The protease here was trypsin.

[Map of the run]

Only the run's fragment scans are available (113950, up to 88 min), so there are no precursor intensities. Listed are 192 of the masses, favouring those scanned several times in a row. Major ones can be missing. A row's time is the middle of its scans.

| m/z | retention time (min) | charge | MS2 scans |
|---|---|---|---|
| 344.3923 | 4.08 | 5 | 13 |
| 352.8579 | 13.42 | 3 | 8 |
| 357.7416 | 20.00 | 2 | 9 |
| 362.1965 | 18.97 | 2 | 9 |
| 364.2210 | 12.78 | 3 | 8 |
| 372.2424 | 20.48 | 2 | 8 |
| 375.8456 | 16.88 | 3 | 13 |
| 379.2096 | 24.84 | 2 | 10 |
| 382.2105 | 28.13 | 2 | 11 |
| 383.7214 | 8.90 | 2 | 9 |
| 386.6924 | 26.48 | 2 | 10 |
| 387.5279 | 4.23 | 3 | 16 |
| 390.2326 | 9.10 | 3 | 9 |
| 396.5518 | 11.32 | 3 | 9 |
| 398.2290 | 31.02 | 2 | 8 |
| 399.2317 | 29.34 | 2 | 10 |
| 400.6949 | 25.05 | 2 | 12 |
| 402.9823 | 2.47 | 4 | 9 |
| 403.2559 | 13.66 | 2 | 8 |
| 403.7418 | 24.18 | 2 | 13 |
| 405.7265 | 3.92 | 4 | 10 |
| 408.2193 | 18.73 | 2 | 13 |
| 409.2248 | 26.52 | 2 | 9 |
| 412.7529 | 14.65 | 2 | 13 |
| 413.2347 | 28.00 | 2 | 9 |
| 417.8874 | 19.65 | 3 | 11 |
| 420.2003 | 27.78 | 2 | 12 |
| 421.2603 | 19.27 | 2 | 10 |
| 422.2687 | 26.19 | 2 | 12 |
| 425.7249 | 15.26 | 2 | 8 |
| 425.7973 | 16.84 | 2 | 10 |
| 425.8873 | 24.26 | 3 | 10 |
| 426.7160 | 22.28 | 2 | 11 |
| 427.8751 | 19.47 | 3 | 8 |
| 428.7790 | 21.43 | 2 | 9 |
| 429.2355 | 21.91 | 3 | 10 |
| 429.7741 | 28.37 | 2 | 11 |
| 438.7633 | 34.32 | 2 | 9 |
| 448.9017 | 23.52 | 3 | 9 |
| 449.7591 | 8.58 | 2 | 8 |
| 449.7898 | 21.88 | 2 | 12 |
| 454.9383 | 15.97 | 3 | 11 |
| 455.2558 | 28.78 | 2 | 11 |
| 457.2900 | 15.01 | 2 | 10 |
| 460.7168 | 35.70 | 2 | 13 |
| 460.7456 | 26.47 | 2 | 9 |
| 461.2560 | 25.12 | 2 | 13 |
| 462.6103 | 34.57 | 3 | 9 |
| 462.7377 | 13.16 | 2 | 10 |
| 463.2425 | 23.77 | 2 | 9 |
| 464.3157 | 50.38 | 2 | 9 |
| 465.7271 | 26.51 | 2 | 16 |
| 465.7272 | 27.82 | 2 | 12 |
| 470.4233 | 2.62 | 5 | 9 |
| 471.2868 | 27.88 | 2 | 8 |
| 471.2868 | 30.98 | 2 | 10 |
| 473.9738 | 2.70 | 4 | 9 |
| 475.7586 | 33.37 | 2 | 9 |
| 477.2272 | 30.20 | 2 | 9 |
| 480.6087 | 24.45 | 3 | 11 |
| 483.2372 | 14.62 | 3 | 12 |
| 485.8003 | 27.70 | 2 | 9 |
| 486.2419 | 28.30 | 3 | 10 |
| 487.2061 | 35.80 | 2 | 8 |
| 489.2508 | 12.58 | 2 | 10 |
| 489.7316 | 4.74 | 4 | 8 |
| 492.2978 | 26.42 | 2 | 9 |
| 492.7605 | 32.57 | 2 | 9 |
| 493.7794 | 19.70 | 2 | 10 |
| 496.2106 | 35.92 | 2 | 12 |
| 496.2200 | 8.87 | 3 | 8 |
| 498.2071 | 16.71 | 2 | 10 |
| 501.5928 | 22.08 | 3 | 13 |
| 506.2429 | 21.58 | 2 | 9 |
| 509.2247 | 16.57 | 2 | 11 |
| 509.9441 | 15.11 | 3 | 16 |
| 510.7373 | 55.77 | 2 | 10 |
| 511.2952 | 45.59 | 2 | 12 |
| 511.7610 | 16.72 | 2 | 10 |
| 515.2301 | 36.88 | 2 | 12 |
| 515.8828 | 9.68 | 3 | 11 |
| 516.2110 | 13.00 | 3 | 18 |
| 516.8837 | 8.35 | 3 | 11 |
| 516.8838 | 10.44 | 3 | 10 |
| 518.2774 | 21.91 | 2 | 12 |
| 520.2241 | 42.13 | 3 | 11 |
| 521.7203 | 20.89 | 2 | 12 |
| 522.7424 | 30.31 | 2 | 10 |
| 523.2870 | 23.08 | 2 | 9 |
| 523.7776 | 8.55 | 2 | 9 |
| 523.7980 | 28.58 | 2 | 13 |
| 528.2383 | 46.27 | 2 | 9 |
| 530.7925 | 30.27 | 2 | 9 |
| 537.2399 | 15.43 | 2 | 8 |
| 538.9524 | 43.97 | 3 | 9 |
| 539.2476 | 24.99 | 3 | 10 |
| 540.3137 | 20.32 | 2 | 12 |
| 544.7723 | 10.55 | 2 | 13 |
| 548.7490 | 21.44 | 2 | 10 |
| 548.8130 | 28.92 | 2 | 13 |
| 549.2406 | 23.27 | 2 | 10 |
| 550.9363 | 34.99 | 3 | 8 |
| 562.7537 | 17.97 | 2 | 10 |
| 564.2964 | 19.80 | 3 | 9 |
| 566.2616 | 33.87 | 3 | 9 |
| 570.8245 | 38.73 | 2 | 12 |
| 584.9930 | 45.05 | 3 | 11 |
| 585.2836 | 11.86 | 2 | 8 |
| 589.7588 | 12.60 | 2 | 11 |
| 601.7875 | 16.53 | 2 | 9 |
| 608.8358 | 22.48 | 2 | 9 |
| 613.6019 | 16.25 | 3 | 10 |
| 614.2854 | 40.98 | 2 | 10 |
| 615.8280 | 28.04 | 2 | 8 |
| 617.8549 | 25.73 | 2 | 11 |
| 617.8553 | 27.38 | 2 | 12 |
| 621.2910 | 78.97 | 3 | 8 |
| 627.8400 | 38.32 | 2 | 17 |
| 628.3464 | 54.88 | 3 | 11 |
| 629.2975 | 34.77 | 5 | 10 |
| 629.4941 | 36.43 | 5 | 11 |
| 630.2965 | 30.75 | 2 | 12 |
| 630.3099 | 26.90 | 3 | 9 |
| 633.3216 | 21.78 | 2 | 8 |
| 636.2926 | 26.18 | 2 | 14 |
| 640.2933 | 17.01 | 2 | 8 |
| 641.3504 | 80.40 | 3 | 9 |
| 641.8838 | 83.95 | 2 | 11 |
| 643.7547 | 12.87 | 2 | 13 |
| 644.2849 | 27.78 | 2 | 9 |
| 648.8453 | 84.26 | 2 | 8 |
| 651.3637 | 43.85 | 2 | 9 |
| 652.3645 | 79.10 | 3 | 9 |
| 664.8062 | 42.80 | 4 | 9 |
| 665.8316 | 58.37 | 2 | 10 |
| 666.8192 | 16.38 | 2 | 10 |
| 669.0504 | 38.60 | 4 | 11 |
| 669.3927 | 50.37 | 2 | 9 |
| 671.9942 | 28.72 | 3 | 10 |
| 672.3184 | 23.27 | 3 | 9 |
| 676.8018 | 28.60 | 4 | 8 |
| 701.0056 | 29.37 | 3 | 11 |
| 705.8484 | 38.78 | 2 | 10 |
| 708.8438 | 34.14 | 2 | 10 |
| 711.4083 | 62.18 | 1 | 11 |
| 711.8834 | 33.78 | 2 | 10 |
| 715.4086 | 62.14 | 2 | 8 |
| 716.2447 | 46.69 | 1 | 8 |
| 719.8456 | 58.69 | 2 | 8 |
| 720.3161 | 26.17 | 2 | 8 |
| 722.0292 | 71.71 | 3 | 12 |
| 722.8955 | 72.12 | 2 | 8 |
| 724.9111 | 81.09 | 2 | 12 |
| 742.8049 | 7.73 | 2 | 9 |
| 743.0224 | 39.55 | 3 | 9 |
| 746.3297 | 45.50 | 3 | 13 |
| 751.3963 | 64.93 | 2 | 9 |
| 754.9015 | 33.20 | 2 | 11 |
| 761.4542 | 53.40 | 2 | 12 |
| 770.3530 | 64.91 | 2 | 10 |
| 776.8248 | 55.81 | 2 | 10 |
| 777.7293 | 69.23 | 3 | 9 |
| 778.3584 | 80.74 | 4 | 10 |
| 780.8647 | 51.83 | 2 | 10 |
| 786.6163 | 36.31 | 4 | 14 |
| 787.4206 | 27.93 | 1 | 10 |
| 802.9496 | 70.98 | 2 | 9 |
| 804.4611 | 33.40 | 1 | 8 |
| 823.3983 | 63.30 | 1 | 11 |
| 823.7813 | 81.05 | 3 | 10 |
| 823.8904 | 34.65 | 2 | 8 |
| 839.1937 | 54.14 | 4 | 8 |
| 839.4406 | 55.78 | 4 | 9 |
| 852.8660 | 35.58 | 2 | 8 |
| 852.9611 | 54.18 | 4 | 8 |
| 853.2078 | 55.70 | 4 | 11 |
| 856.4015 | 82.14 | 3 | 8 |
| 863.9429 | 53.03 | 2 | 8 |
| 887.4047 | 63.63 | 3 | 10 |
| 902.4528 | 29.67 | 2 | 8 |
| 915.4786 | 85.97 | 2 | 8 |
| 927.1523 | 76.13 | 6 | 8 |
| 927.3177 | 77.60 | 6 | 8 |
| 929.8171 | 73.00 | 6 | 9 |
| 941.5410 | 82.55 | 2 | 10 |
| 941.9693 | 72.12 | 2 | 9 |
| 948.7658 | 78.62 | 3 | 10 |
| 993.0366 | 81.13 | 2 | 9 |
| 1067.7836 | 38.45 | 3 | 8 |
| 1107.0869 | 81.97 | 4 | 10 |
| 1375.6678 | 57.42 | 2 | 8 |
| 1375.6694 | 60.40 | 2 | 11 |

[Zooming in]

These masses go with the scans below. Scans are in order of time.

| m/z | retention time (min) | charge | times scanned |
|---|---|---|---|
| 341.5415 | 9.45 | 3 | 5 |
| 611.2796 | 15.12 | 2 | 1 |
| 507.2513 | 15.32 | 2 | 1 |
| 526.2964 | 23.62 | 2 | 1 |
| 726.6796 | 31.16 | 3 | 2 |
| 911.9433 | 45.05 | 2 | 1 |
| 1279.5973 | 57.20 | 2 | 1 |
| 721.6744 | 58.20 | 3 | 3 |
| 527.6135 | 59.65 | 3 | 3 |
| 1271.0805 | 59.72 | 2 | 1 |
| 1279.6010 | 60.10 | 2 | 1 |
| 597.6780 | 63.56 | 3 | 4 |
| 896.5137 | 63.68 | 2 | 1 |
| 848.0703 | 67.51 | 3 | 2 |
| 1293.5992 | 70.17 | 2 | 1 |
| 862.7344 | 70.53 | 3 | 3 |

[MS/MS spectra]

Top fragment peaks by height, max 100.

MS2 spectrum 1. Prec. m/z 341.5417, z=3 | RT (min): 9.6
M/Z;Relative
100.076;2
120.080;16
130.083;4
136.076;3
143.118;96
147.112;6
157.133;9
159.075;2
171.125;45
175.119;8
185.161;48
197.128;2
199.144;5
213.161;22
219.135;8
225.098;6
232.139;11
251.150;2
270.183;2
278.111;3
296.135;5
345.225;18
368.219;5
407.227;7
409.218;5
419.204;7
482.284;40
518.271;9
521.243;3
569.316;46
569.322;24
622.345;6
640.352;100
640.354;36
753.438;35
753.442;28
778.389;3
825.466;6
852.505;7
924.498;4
Proposed peptide: AVVLASHLGR (very high)
Assigned peaks:
ion	m/z
y1	175.119
y2	232.139
y3	345.225
y4	482.284
y5	569.316
y6	640.352
y7	753.438
y8	852.505
b3	270.183
y6-H2O	622.345
y7-H2O++	368.219
a2	143.118
internal-AS	159.075
internal-VV	199.144
internal-VL	213.161
internal-SH	225.098
internal-HL	251.150
internal-ASH	296.135
internal-LASH	409.218

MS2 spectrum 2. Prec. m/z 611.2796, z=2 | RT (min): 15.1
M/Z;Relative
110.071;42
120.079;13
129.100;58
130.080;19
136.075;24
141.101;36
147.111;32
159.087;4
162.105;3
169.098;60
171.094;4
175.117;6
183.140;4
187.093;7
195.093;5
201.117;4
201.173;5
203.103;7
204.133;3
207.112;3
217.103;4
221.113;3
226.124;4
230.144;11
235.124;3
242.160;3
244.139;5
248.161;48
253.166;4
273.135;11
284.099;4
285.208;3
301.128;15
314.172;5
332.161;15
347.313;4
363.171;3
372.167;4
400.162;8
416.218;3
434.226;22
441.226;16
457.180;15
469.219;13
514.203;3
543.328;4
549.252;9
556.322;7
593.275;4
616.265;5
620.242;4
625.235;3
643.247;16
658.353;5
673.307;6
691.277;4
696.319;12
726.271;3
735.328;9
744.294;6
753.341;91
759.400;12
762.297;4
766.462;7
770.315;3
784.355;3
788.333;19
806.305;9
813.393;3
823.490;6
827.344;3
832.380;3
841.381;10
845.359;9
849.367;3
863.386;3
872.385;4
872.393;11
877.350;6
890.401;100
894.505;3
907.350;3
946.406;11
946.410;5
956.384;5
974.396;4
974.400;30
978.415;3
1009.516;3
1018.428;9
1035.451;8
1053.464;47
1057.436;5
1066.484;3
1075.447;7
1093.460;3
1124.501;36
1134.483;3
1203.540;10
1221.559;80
Proposed peptide: PAYHGFDGETK (very high)
Assigned peaks:
ion	m/z
y1	147.111
y2	248.161
y4	434.226
y5	549.252
y6	696.319
y7	753.341
y8	890.401
y9	1053.464
y10	1124.501
b2	169.098
b3	332.161
b4	469.219
b6	673.307
b7	788.333
b8	845.359
b9	974.400
b10	1075.447
y4-H2O	416.218
y7-H2O	735.328
y8-H2O	872.393
y9-H2O	1035.451
b8-H2O	827.344
b9-H2O	956.384
b10-H2O	1057.436
a2	141.101
a4	441.226
a9	946.406
parent	1221.559
internal-YH-CO	273.135
internal-YH	301.128
internal-AYH	372.167
internal-HGFD	457.180
immonium H	110.071
immonium F	120.079
immonium Y	136.075

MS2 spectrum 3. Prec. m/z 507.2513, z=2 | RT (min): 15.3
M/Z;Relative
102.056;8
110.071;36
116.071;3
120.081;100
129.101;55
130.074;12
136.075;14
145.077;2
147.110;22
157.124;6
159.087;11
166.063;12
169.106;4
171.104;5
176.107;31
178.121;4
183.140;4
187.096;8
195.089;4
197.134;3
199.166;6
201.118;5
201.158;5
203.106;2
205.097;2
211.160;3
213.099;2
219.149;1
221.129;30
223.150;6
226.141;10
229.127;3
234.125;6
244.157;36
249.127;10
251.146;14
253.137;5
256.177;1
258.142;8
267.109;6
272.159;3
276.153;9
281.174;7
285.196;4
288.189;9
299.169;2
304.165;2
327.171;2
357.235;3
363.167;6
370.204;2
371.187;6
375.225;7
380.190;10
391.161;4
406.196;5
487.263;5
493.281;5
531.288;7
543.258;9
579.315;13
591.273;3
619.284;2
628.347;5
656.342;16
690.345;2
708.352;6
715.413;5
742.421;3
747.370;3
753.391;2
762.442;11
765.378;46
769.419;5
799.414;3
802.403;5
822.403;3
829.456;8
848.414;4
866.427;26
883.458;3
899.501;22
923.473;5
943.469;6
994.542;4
Proposed peptide: FTGEGFVEK (very high)
Assigned peaks:
ion	m/z
y1	147.110
y2	276.153
y3	375.225
y5	579.315
y6	708.352
y7	765.378
y8	866.427
b2	249.127
y2-H2O	258.142
y4-NH3++	253.137
y6-H2O	690.345
y7-H2O	747.370
y8-H2O	848.414
a2	221.129
internal-GFV	304.165
internal-GEGF	391.161
immonium E	102.056
immonium F	120.081
Probable co-eluting peptide: IHELYLPK, charge 2, m/z 506.79; its peaks: b3 380.190, b4 493.281, b5 656.342, y6 762.442, y7 899.501

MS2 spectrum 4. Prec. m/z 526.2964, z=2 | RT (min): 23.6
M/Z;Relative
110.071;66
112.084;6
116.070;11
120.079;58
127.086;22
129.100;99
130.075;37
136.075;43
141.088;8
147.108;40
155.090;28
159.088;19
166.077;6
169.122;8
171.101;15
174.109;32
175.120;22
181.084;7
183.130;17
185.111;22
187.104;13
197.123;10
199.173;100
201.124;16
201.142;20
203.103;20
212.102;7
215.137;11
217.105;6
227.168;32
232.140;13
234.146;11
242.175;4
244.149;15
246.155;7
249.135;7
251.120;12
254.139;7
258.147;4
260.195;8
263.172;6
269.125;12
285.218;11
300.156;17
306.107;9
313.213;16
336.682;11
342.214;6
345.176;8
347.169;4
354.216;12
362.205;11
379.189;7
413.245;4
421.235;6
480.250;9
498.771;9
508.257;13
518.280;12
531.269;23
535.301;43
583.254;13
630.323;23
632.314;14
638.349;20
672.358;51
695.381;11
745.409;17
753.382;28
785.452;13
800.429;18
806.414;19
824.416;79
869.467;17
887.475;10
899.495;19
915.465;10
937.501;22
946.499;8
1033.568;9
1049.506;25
Proposed peptide: LLADIYQSK selected as M+1 (very high)
Assigned peaks:
ion	m/z
y2	234.146
y3	362.205
y5	638.349
y6	753.382
y7	824.416
y8	937.501
b4	413.245
y3-NH3	345.176
y7-H2O	806.414
b7-NH3	800.429
immonium Y	136.075

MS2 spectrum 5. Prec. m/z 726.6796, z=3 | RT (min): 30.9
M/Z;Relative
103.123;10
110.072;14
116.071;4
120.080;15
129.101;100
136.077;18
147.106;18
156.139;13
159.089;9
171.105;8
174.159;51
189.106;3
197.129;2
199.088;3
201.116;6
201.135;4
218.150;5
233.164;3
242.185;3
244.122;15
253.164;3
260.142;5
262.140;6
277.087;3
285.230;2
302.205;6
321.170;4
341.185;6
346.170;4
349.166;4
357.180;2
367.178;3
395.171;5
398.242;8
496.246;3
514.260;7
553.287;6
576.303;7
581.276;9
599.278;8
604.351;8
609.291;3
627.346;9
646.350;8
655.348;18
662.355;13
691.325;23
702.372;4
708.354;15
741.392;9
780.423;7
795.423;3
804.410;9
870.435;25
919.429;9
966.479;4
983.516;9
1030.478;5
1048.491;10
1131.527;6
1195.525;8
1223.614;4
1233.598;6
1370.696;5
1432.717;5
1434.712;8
Proposed peptide: KNEAAINEIM[Oxidation]EDLDTNVDK (very high)
Assigned peaks:
ion	m/z
y2	262.140
y5	576.303
y6	691.325
y6++	346.170
y7	804.410
y8	919.429
y9	1048.491
y10	1195.525
b5	514.260
b6	627.346
b7	741.392
b8	870.435
b9	983.516
y1-H2O	129.101
y9-H2O	1030.478
b5-H2O	496.246
b9-NH3	966.479
internal-INE	357.180

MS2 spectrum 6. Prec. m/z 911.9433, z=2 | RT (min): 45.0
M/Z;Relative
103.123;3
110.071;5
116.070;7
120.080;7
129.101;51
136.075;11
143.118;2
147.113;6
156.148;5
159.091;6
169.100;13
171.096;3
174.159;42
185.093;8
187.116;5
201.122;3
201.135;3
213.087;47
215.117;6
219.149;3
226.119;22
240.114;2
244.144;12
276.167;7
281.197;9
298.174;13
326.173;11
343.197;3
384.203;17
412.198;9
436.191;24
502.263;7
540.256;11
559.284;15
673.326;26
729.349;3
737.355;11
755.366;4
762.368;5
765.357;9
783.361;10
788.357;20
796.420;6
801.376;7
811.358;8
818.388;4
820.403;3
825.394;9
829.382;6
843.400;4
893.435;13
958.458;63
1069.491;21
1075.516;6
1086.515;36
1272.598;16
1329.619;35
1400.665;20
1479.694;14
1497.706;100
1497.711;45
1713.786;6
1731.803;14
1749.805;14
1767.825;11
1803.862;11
Proposed peptide: [Delta:H(2)C(2)]-EGIPAGWQGLDNGPETR (high)
Assigned peaks:
ion	m/z
y2	276.167
y4	502.263
y5	559.284
y6	673.326
y7	788.357
y9	958.458
y10	1086.515
y11	1272.598
y12	1329.619
y13	1400.665
y14	1497.706
b2	213.087
b3	326.173
b7	737.355
y10-NH3	1069.491
y14-H2O	1479.694
a2	185.093
a3	298.174
internal-PAG	226.119
internal-PAGW	412.198
internal-PAGWQ	540.256
immonium W	159.091

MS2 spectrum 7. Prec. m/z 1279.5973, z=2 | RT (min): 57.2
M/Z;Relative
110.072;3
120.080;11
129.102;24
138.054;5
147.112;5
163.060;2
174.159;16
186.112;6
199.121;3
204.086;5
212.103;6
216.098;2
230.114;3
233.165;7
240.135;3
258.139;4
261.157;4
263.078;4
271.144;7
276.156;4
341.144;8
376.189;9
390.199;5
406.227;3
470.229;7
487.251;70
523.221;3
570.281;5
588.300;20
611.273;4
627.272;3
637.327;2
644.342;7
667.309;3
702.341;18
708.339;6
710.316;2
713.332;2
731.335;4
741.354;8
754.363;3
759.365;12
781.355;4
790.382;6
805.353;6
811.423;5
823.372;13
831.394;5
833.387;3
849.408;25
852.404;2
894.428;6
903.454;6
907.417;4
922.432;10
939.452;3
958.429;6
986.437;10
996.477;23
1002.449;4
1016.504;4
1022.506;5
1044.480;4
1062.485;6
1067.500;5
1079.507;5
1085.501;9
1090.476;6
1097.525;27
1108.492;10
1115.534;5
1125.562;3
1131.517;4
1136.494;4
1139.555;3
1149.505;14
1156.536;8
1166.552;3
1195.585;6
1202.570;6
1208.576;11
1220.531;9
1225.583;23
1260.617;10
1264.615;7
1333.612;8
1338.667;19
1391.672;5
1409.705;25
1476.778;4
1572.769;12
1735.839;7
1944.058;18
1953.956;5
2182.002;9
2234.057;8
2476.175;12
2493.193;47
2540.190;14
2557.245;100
Proposed peptide: FLDM[Oxidation]GKDYYALQTFFNTPNEK (very high)
Assigned peaks:
ion	m/z
y1	147.112
y2	276.156
y3	390.199
y4	487.251
y5	588.300
y6	702.341
y7	849.408
y8	996.477
y9	1097.525
y10	1225.583
y11	1338.667
y12	1409.705
y13	1572.769
y14	1735.839
b2	261.157
b3	376.189
b4	523.221
b6	708.339
b7	823.372
b8	986.437
b9	1149.505
b10	1220.531
b11	1333.612
b11++	667.309
b12++	731.335
y1-H2O	129.102
y4-NH3	470.229
y5-H2O	570.281
y7-H2O	831.394
y9-H2O	1079.507
b6-CH4SO	644.342
b7-CH4SO	759.365
b7-H2O	805.353
b8-CH4SO	922.432
b9-CH4SO	1085.501
b10-CH4SO	1156.536
a2	233.165
a8	958.429
internal-PN	212.103
internal-NT	216.098
internal-QT	230.114
internal-PNE	341.144
immonium F	120.080

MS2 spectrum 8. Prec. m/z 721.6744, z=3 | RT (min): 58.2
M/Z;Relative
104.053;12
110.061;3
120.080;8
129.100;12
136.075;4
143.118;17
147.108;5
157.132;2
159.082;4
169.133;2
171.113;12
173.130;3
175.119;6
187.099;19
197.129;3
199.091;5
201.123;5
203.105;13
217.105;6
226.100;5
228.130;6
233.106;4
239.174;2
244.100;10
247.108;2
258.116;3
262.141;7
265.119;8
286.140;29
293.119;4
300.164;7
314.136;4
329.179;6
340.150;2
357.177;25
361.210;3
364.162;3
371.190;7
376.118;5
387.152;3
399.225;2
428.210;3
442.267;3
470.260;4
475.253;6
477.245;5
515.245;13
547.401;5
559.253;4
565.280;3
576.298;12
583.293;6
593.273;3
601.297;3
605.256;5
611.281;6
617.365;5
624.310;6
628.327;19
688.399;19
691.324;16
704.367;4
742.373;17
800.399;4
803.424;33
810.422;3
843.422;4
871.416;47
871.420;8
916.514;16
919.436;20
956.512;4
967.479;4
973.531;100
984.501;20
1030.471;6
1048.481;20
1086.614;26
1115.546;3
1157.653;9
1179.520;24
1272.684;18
Compared with scan 5, this peptide measures about 15.02 Da lighter. The peaks in common include that scan's y2, y5, y6, y8 and y9.
Proposed peptide: KN[Deamidated]EAAINEIMEDLDTNVDK (high)
Assigned peaks:
ion	m/z
y2	262.141
y3	361.210
y4	475.253
y5	576.298
y6	691.324
y8	919.436
y9	1048.481
y10	1179.520
b5	515.245
b6	628.327
b7	742.373
b8	871.416
b9	984.501
b10	1115.546
y9-H2O	1030.471
b9-NH3	967.479
a8	843.422
internal-INE	357.177
internal-MED	376.118
internal-N[Deamidated]EAA	387.152
internal-INEI	470.260
immonium M	104.053

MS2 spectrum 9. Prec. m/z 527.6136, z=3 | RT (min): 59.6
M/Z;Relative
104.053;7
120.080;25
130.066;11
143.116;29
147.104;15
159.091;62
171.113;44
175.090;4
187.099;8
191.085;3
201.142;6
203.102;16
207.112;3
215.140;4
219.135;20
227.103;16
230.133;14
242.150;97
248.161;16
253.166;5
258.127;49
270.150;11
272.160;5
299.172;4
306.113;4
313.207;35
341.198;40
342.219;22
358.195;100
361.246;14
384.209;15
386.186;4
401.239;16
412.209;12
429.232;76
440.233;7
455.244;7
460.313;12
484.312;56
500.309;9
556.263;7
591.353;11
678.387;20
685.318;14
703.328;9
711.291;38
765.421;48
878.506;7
Proposed peptide: VFTPEEISSMVLTK (very high)
Assigned peaks:
ion	m/z
y2	248.161
y3	361.246
y4	460.313
y5	591.353
y6	678.387
y7	765.421
y8	878.506
b6	703.328
b6-H2O	685.318
immonium M	104.053
immonium F	120.080

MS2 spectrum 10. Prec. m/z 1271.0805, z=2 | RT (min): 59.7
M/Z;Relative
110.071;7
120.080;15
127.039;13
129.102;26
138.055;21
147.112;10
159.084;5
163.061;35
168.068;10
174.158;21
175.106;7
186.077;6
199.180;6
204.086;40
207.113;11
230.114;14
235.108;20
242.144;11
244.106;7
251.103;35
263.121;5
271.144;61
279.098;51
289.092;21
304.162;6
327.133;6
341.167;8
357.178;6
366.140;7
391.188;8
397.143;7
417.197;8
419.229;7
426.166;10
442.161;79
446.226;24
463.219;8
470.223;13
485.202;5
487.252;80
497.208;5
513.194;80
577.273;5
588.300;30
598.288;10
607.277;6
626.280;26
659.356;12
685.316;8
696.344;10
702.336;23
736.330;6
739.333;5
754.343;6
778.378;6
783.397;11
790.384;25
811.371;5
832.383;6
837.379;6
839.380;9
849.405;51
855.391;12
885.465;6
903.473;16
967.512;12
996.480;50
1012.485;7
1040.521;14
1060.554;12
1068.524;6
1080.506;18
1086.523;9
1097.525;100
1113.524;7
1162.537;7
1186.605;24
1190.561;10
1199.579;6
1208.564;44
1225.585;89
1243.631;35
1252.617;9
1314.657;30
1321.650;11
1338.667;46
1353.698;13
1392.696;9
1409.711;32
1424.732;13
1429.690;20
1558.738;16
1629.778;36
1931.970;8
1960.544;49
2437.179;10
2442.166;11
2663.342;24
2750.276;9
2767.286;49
Proposed peptide: unassigned

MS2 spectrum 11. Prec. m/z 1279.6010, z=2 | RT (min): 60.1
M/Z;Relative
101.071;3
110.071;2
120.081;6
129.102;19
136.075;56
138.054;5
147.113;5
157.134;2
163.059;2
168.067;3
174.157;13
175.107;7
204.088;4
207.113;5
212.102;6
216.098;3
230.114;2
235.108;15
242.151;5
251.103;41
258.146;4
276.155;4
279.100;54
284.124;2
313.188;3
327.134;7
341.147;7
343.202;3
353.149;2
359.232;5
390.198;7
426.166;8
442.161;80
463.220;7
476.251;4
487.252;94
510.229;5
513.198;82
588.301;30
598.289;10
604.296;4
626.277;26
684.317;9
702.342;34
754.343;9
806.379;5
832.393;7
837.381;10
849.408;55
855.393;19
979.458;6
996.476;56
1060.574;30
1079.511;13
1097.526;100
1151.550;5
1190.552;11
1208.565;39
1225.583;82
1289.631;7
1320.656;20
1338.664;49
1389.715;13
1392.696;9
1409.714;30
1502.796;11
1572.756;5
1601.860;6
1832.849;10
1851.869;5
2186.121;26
Same precursor as scan 7, but 3 min later. The peaks in common include that scan's y6, y7, y8, y9, y10, y11, y12 and y13.
Proposed peptide: FLDM[Oxidation]GKDYYALQTFFNTPNEK (very high)
Assigned peaks:
ion	m/z
y1	147.113
y2	276.155
y3	390.198
y4	487.252
y5	588.301
y6	702.342
y7	849.408
y8	996.476
y9	1097.526
y10	1225.583
y11	1338.664
y12	1409.714
y13	1572.756
b14++	855.393
y1-H2O	129.102
y2-H2O	258.146
y7-NH3	832.393
y8-NH3	979.458
y9-H2O	1079.511
y10-NH3	1208.565
y10-H2O++	604.296
y11-H2O	1320.656
y12-NH3	1392.696
y15-H2O	1832.849
internal-YA-CO	207.113
internal-PN	212.102
internal-NT	216.098
internal-QT	230.114
internal-YA	235.108
internal-LQ	242.151
internal-DY-CO	251.103
internal-DY	279.100
internal-ALQ	313.188
internal-YY	327.134
internal-PNE	341.147
internal-DYY	442.161
internal-YALQ	476.251
internal-DYYA	513.198
immonium Q	101.071
immonium F	120.081
immonium Y	136.075

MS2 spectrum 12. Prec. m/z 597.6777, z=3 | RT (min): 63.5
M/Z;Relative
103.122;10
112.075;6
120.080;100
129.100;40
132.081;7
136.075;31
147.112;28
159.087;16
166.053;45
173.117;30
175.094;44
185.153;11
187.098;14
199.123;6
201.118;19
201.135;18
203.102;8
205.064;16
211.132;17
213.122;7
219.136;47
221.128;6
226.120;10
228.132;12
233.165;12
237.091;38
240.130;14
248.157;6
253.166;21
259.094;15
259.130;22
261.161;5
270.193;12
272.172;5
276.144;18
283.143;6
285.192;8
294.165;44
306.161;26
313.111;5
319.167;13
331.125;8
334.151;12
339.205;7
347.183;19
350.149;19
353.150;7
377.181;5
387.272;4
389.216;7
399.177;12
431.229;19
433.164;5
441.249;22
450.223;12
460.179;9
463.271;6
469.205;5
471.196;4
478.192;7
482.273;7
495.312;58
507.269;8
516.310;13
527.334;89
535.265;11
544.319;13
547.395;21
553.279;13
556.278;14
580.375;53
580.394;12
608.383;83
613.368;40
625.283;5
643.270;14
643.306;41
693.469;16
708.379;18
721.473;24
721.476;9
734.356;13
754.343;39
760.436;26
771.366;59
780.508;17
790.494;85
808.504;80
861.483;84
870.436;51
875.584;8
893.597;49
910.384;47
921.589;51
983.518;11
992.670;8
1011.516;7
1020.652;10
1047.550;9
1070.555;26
Proposed peptide: IRPQLLSLVQSDFFK (very high)
Assigned peaks:
ion	m/z
y1	147.112
y3	441.249
y3++	221.128
y4	556.278
y5	643.306
y6	771.366
y7	870.436
y8	983.518
y9	1070.555
b2	270.193
b4++	248.157
b5	608.383
b6	721.473
b7	808.504
b8	921.589
b9	1020.652
y6-NH3	754.343
y6-H2O++	377.181
b2-NH3	253.166
b7-H2O	790.494
a5	580.394
a7	780.508
a8	893.597
internal-QSD	331.125
internal-PQL	339.205
internal-QSDF	478.192
immonium F	120.080

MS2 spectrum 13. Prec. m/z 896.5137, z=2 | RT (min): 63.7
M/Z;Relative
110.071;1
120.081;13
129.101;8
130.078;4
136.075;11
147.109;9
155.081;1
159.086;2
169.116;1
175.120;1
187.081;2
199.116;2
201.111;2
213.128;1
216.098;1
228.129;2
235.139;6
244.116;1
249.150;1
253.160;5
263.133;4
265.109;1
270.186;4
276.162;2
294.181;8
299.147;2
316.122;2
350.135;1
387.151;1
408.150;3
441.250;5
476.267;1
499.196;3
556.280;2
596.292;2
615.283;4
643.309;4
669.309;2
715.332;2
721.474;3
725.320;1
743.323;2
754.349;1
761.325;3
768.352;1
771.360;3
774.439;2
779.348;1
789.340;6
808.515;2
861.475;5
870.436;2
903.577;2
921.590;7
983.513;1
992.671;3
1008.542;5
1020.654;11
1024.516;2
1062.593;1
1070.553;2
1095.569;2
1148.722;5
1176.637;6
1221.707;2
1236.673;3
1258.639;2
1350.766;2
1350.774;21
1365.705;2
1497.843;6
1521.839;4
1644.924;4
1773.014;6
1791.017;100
Proposed peptide: IRPQLLSLVQSDFFK selected as M+1 (very high)
Assigned peaks:
ion	m/z
y2	294.181
y3	441.250
y4	556.280
y5	643.309
y6	771.360
y7	870.436
y8	983.513
y9	1070.553
y13	1521.839
b6	721.474
b7	808.515
b8	921.590
b9	1020.654
b10	1148.722
b12	1350.774
b13	1497.843
b14	1644.924
y1-H2O	129.101
y6-NH3	754.349
b8-H2O	903.577
parent	1791.017
internal-SDF	350.135
immonium F	120.081

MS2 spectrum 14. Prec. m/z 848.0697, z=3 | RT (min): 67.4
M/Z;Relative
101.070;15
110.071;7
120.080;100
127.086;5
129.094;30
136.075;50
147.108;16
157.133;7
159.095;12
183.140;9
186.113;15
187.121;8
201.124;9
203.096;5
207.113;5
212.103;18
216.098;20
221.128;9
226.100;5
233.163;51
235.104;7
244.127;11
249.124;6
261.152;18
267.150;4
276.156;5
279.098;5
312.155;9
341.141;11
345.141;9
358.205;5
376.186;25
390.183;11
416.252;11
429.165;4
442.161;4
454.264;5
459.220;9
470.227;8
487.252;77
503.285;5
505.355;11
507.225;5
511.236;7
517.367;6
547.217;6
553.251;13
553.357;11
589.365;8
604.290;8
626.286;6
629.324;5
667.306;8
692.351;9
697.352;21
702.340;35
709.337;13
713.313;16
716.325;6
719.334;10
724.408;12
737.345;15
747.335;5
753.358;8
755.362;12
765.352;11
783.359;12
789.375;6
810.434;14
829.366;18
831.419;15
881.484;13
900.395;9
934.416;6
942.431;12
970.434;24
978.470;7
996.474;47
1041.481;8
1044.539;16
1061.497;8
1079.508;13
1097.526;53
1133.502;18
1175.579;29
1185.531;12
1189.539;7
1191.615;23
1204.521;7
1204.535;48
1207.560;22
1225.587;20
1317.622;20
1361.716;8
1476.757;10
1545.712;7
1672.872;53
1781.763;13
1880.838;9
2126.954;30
Compared with scan 7, the neutral mass is about 15.99 Da lighter. Shared peaks include that scan's b3, y2, y4, y6, y8, y9 and y10. Shifted by that mass: that scan's b4 to 507.225, b6 to 692.351, b8 to 970.434, b9 to 1133.502, b10 to 1204.535.
Proposed peptide: FLDMGKDYYALQTFFNTPNEK (very high)
Assigned peaks:
ion	m/z
y2	276.156
y4	487.252
y4++	244.127
y6	702.340
y8	996.474
y9	1097.526
y10	1225.587
b3	376.186
b4	507.225
b6	692.351
b8	970.434
b9	1133.502
b10	1204.535
b11	1317.622
y4-NH3	470.227
y8-H2O	978.470
y9-H2O	1079.508
y10-H2O	1207.560
y10-H2O++	604.290
b7-H2O	789.375
b13-NH3++	765.352
b20-H2O++	1189.539
a2	233.163
internal-PN	212.103
internal-NT	216.098
internal-TF-CO	221.128
internal-TF	249.124
internal-DY	279.098
internal-DYY	442.161
immonium Q	101.070
immonium F	120.080
immonium Y	136.075

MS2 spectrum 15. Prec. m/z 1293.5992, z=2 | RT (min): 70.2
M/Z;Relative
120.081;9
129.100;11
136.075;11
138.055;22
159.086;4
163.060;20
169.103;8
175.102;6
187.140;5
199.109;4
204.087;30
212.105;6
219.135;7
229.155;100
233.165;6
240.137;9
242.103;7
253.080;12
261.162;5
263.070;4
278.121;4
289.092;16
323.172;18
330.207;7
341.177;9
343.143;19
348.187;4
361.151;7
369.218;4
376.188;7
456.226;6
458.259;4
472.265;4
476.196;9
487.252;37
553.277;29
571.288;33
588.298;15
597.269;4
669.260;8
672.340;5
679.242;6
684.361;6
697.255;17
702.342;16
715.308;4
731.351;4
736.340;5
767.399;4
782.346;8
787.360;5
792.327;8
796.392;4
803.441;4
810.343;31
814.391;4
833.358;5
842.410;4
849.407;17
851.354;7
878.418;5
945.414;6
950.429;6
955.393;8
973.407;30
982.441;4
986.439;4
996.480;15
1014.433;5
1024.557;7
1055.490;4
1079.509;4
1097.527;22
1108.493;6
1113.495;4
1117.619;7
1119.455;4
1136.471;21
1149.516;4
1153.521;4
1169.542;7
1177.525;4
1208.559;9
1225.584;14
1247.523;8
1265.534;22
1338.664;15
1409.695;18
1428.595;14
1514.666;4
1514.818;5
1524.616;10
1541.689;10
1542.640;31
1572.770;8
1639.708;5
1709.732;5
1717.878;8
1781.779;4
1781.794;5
Against scan 11, the neutral mass is about 28.00 Da heavier. Shared peaks include that scan's y6, y7, y8, y9, y10, y11, y12 and y13.
Proposed peptide: FLDM[Oxidation]GK[Formyl]DYYALQTFFNTPNEK (high)
Assigned peaks:
ion	m/z
y4	487.252
y5	588.298
y6	702.342
y7	849.407
y8	996.480
y9	1097.527
y10	1225.584
y11	1338.664
y12	1409.695
y13	1572.770
b2	261.162
b3	376.188
b6	736.340
b7	851.354
b8	1014.433
y9-H2O	1079.509
y10-NH3	1208.559
b6-CH4SO	672.340
b7-CH4SO	787.360
b7-H2O	833.358
b8-CH4SO	950.429
b9-CH4SO	1113.495
a2	233.165
a3	348.187
internal-M[Oxidation]GK[Formyl]	361.151
immonium F	120.081
immonium Y	136.075

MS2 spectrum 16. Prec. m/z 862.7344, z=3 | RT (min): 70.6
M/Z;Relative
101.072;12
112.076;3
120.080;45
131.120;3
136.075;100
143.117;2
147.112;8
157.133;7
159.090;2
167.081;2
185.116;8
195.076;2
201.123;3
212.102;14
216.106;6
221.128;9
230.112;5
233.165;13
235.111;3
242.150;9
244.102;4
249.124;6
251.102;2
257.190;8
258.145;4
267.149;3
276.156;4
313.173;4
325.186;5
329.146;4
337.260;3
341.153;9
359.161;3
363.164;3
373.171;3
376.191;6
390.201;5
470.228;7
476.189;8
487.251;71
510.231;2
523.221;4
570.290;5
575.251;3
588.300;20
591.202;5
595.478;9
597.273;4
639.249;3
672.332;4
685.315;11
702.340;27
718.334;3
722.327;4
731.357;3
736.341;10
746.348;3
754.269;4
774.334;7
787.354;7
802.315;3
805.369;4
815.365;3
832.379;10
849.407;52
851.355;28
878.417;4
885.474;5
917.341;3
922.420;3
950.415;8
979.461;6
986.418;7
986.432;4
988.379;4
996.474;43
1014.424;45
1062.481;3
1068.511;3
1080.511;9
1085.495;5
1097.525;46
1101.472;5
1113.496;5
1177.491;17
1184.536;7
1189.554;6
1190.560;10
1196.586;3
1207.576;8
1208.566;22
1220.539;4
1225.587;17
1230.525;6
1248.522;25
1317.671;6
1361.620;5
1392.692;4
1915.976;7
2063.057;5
Same neutral mass as scan 15, in a different charge state and at about the same time. The peaks in common include that scan's b8, y4, y5, y6, y7, y8, y9 and y10.
Proposed peptide: FLDM[Oxidation]GK[Formyl]DYYALQTFFNTPNEK (high)
Assigned peaks:
ion	m/z
y1	147.112
y2	276.156
y3	390.201
y4	487.251
y5	588.300
y6	702.340
y7	849.407
y8	996.474
y9	1097.525
y10	1225.587
b3	376.191
b4	523.221
b6	736.341
b7	851.355
b8	1014.424
b9	1177.491
b10	1248.522
b11	1361.620
b20++	1220.539
y2-H2O	258.145
y3-NH3	373.171
y4-NH3	470.228
y5-H2O	570.290
y6-NH3	685.315
y7-NH3	832.379
y8-NH3	979.461
y9-NH3	1080.511
y10-H2O	1207.576
y10-NH3	1208.566
y12-NH3	1392.692
b6-CH4SO	672.332
b6-H2O	718.334
b9-CH4SO	1113.496
b10-H2O	1230.525
b13-NH3++	787.354
a2	233.165
a8	986.432
internal-PN	212.102
internal-TF-CO	221.128
internal-QT	230.112
internal-LQ	242.150
internal-TF	249.124
internal-GK[Formyl]D	329.146
internal-FNT	363.164
internal-TFFN	510.231
immonium Q	101.072
immonium F	120.080
immonium Y	136.075

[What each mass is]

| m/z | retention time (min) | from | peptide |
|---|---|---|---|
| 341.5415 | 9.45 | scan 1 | AVVLASHLGR |
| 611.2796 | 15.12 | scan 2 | PAYHGFDGETK |
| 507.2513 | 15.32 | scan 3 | FTGEGFVEK |
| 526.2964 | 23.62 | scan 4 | LLADIYQSK selected as M+1 |
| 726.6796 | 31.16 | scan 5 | KNEAAINEIM[Oxidation]EDLDTNVDK |
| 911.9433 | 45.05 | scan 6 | [Delta:H(2)C(2)]-EGIPAGWQGLDNGPETR |
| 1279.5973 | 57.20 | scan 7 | FLDM[Oxidation]GKDYYALQTFFNTPNEK |
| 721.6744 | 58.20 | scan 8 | KN[Deamidated]EAAINEIMEDLDTNVDK |
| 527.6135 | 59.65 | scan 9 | VFTPEEISSMVLTK |
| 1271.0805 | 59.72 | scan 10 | not assigned |
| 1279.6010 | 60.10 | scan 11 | FLDM[Oxidation]GKDYYALQTFFNTPNEK |
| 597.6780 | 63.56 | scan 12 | IRPQLLSLVQSDFFK |
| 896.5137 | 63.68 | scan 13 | IRPQLLSLVQSDFFK selected as M+1 |
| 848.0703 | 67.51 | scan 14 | FLDMGKDYYALQTFFNTPNEK |
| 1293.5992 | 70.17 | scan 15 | FLDM[Oxidation]GK[Formyl]DYYALQTFFNTPNEK |
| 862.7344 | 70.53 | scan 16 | FLDM[Oxidation]GK[Formyl]DYYALQTFFNTPNEK |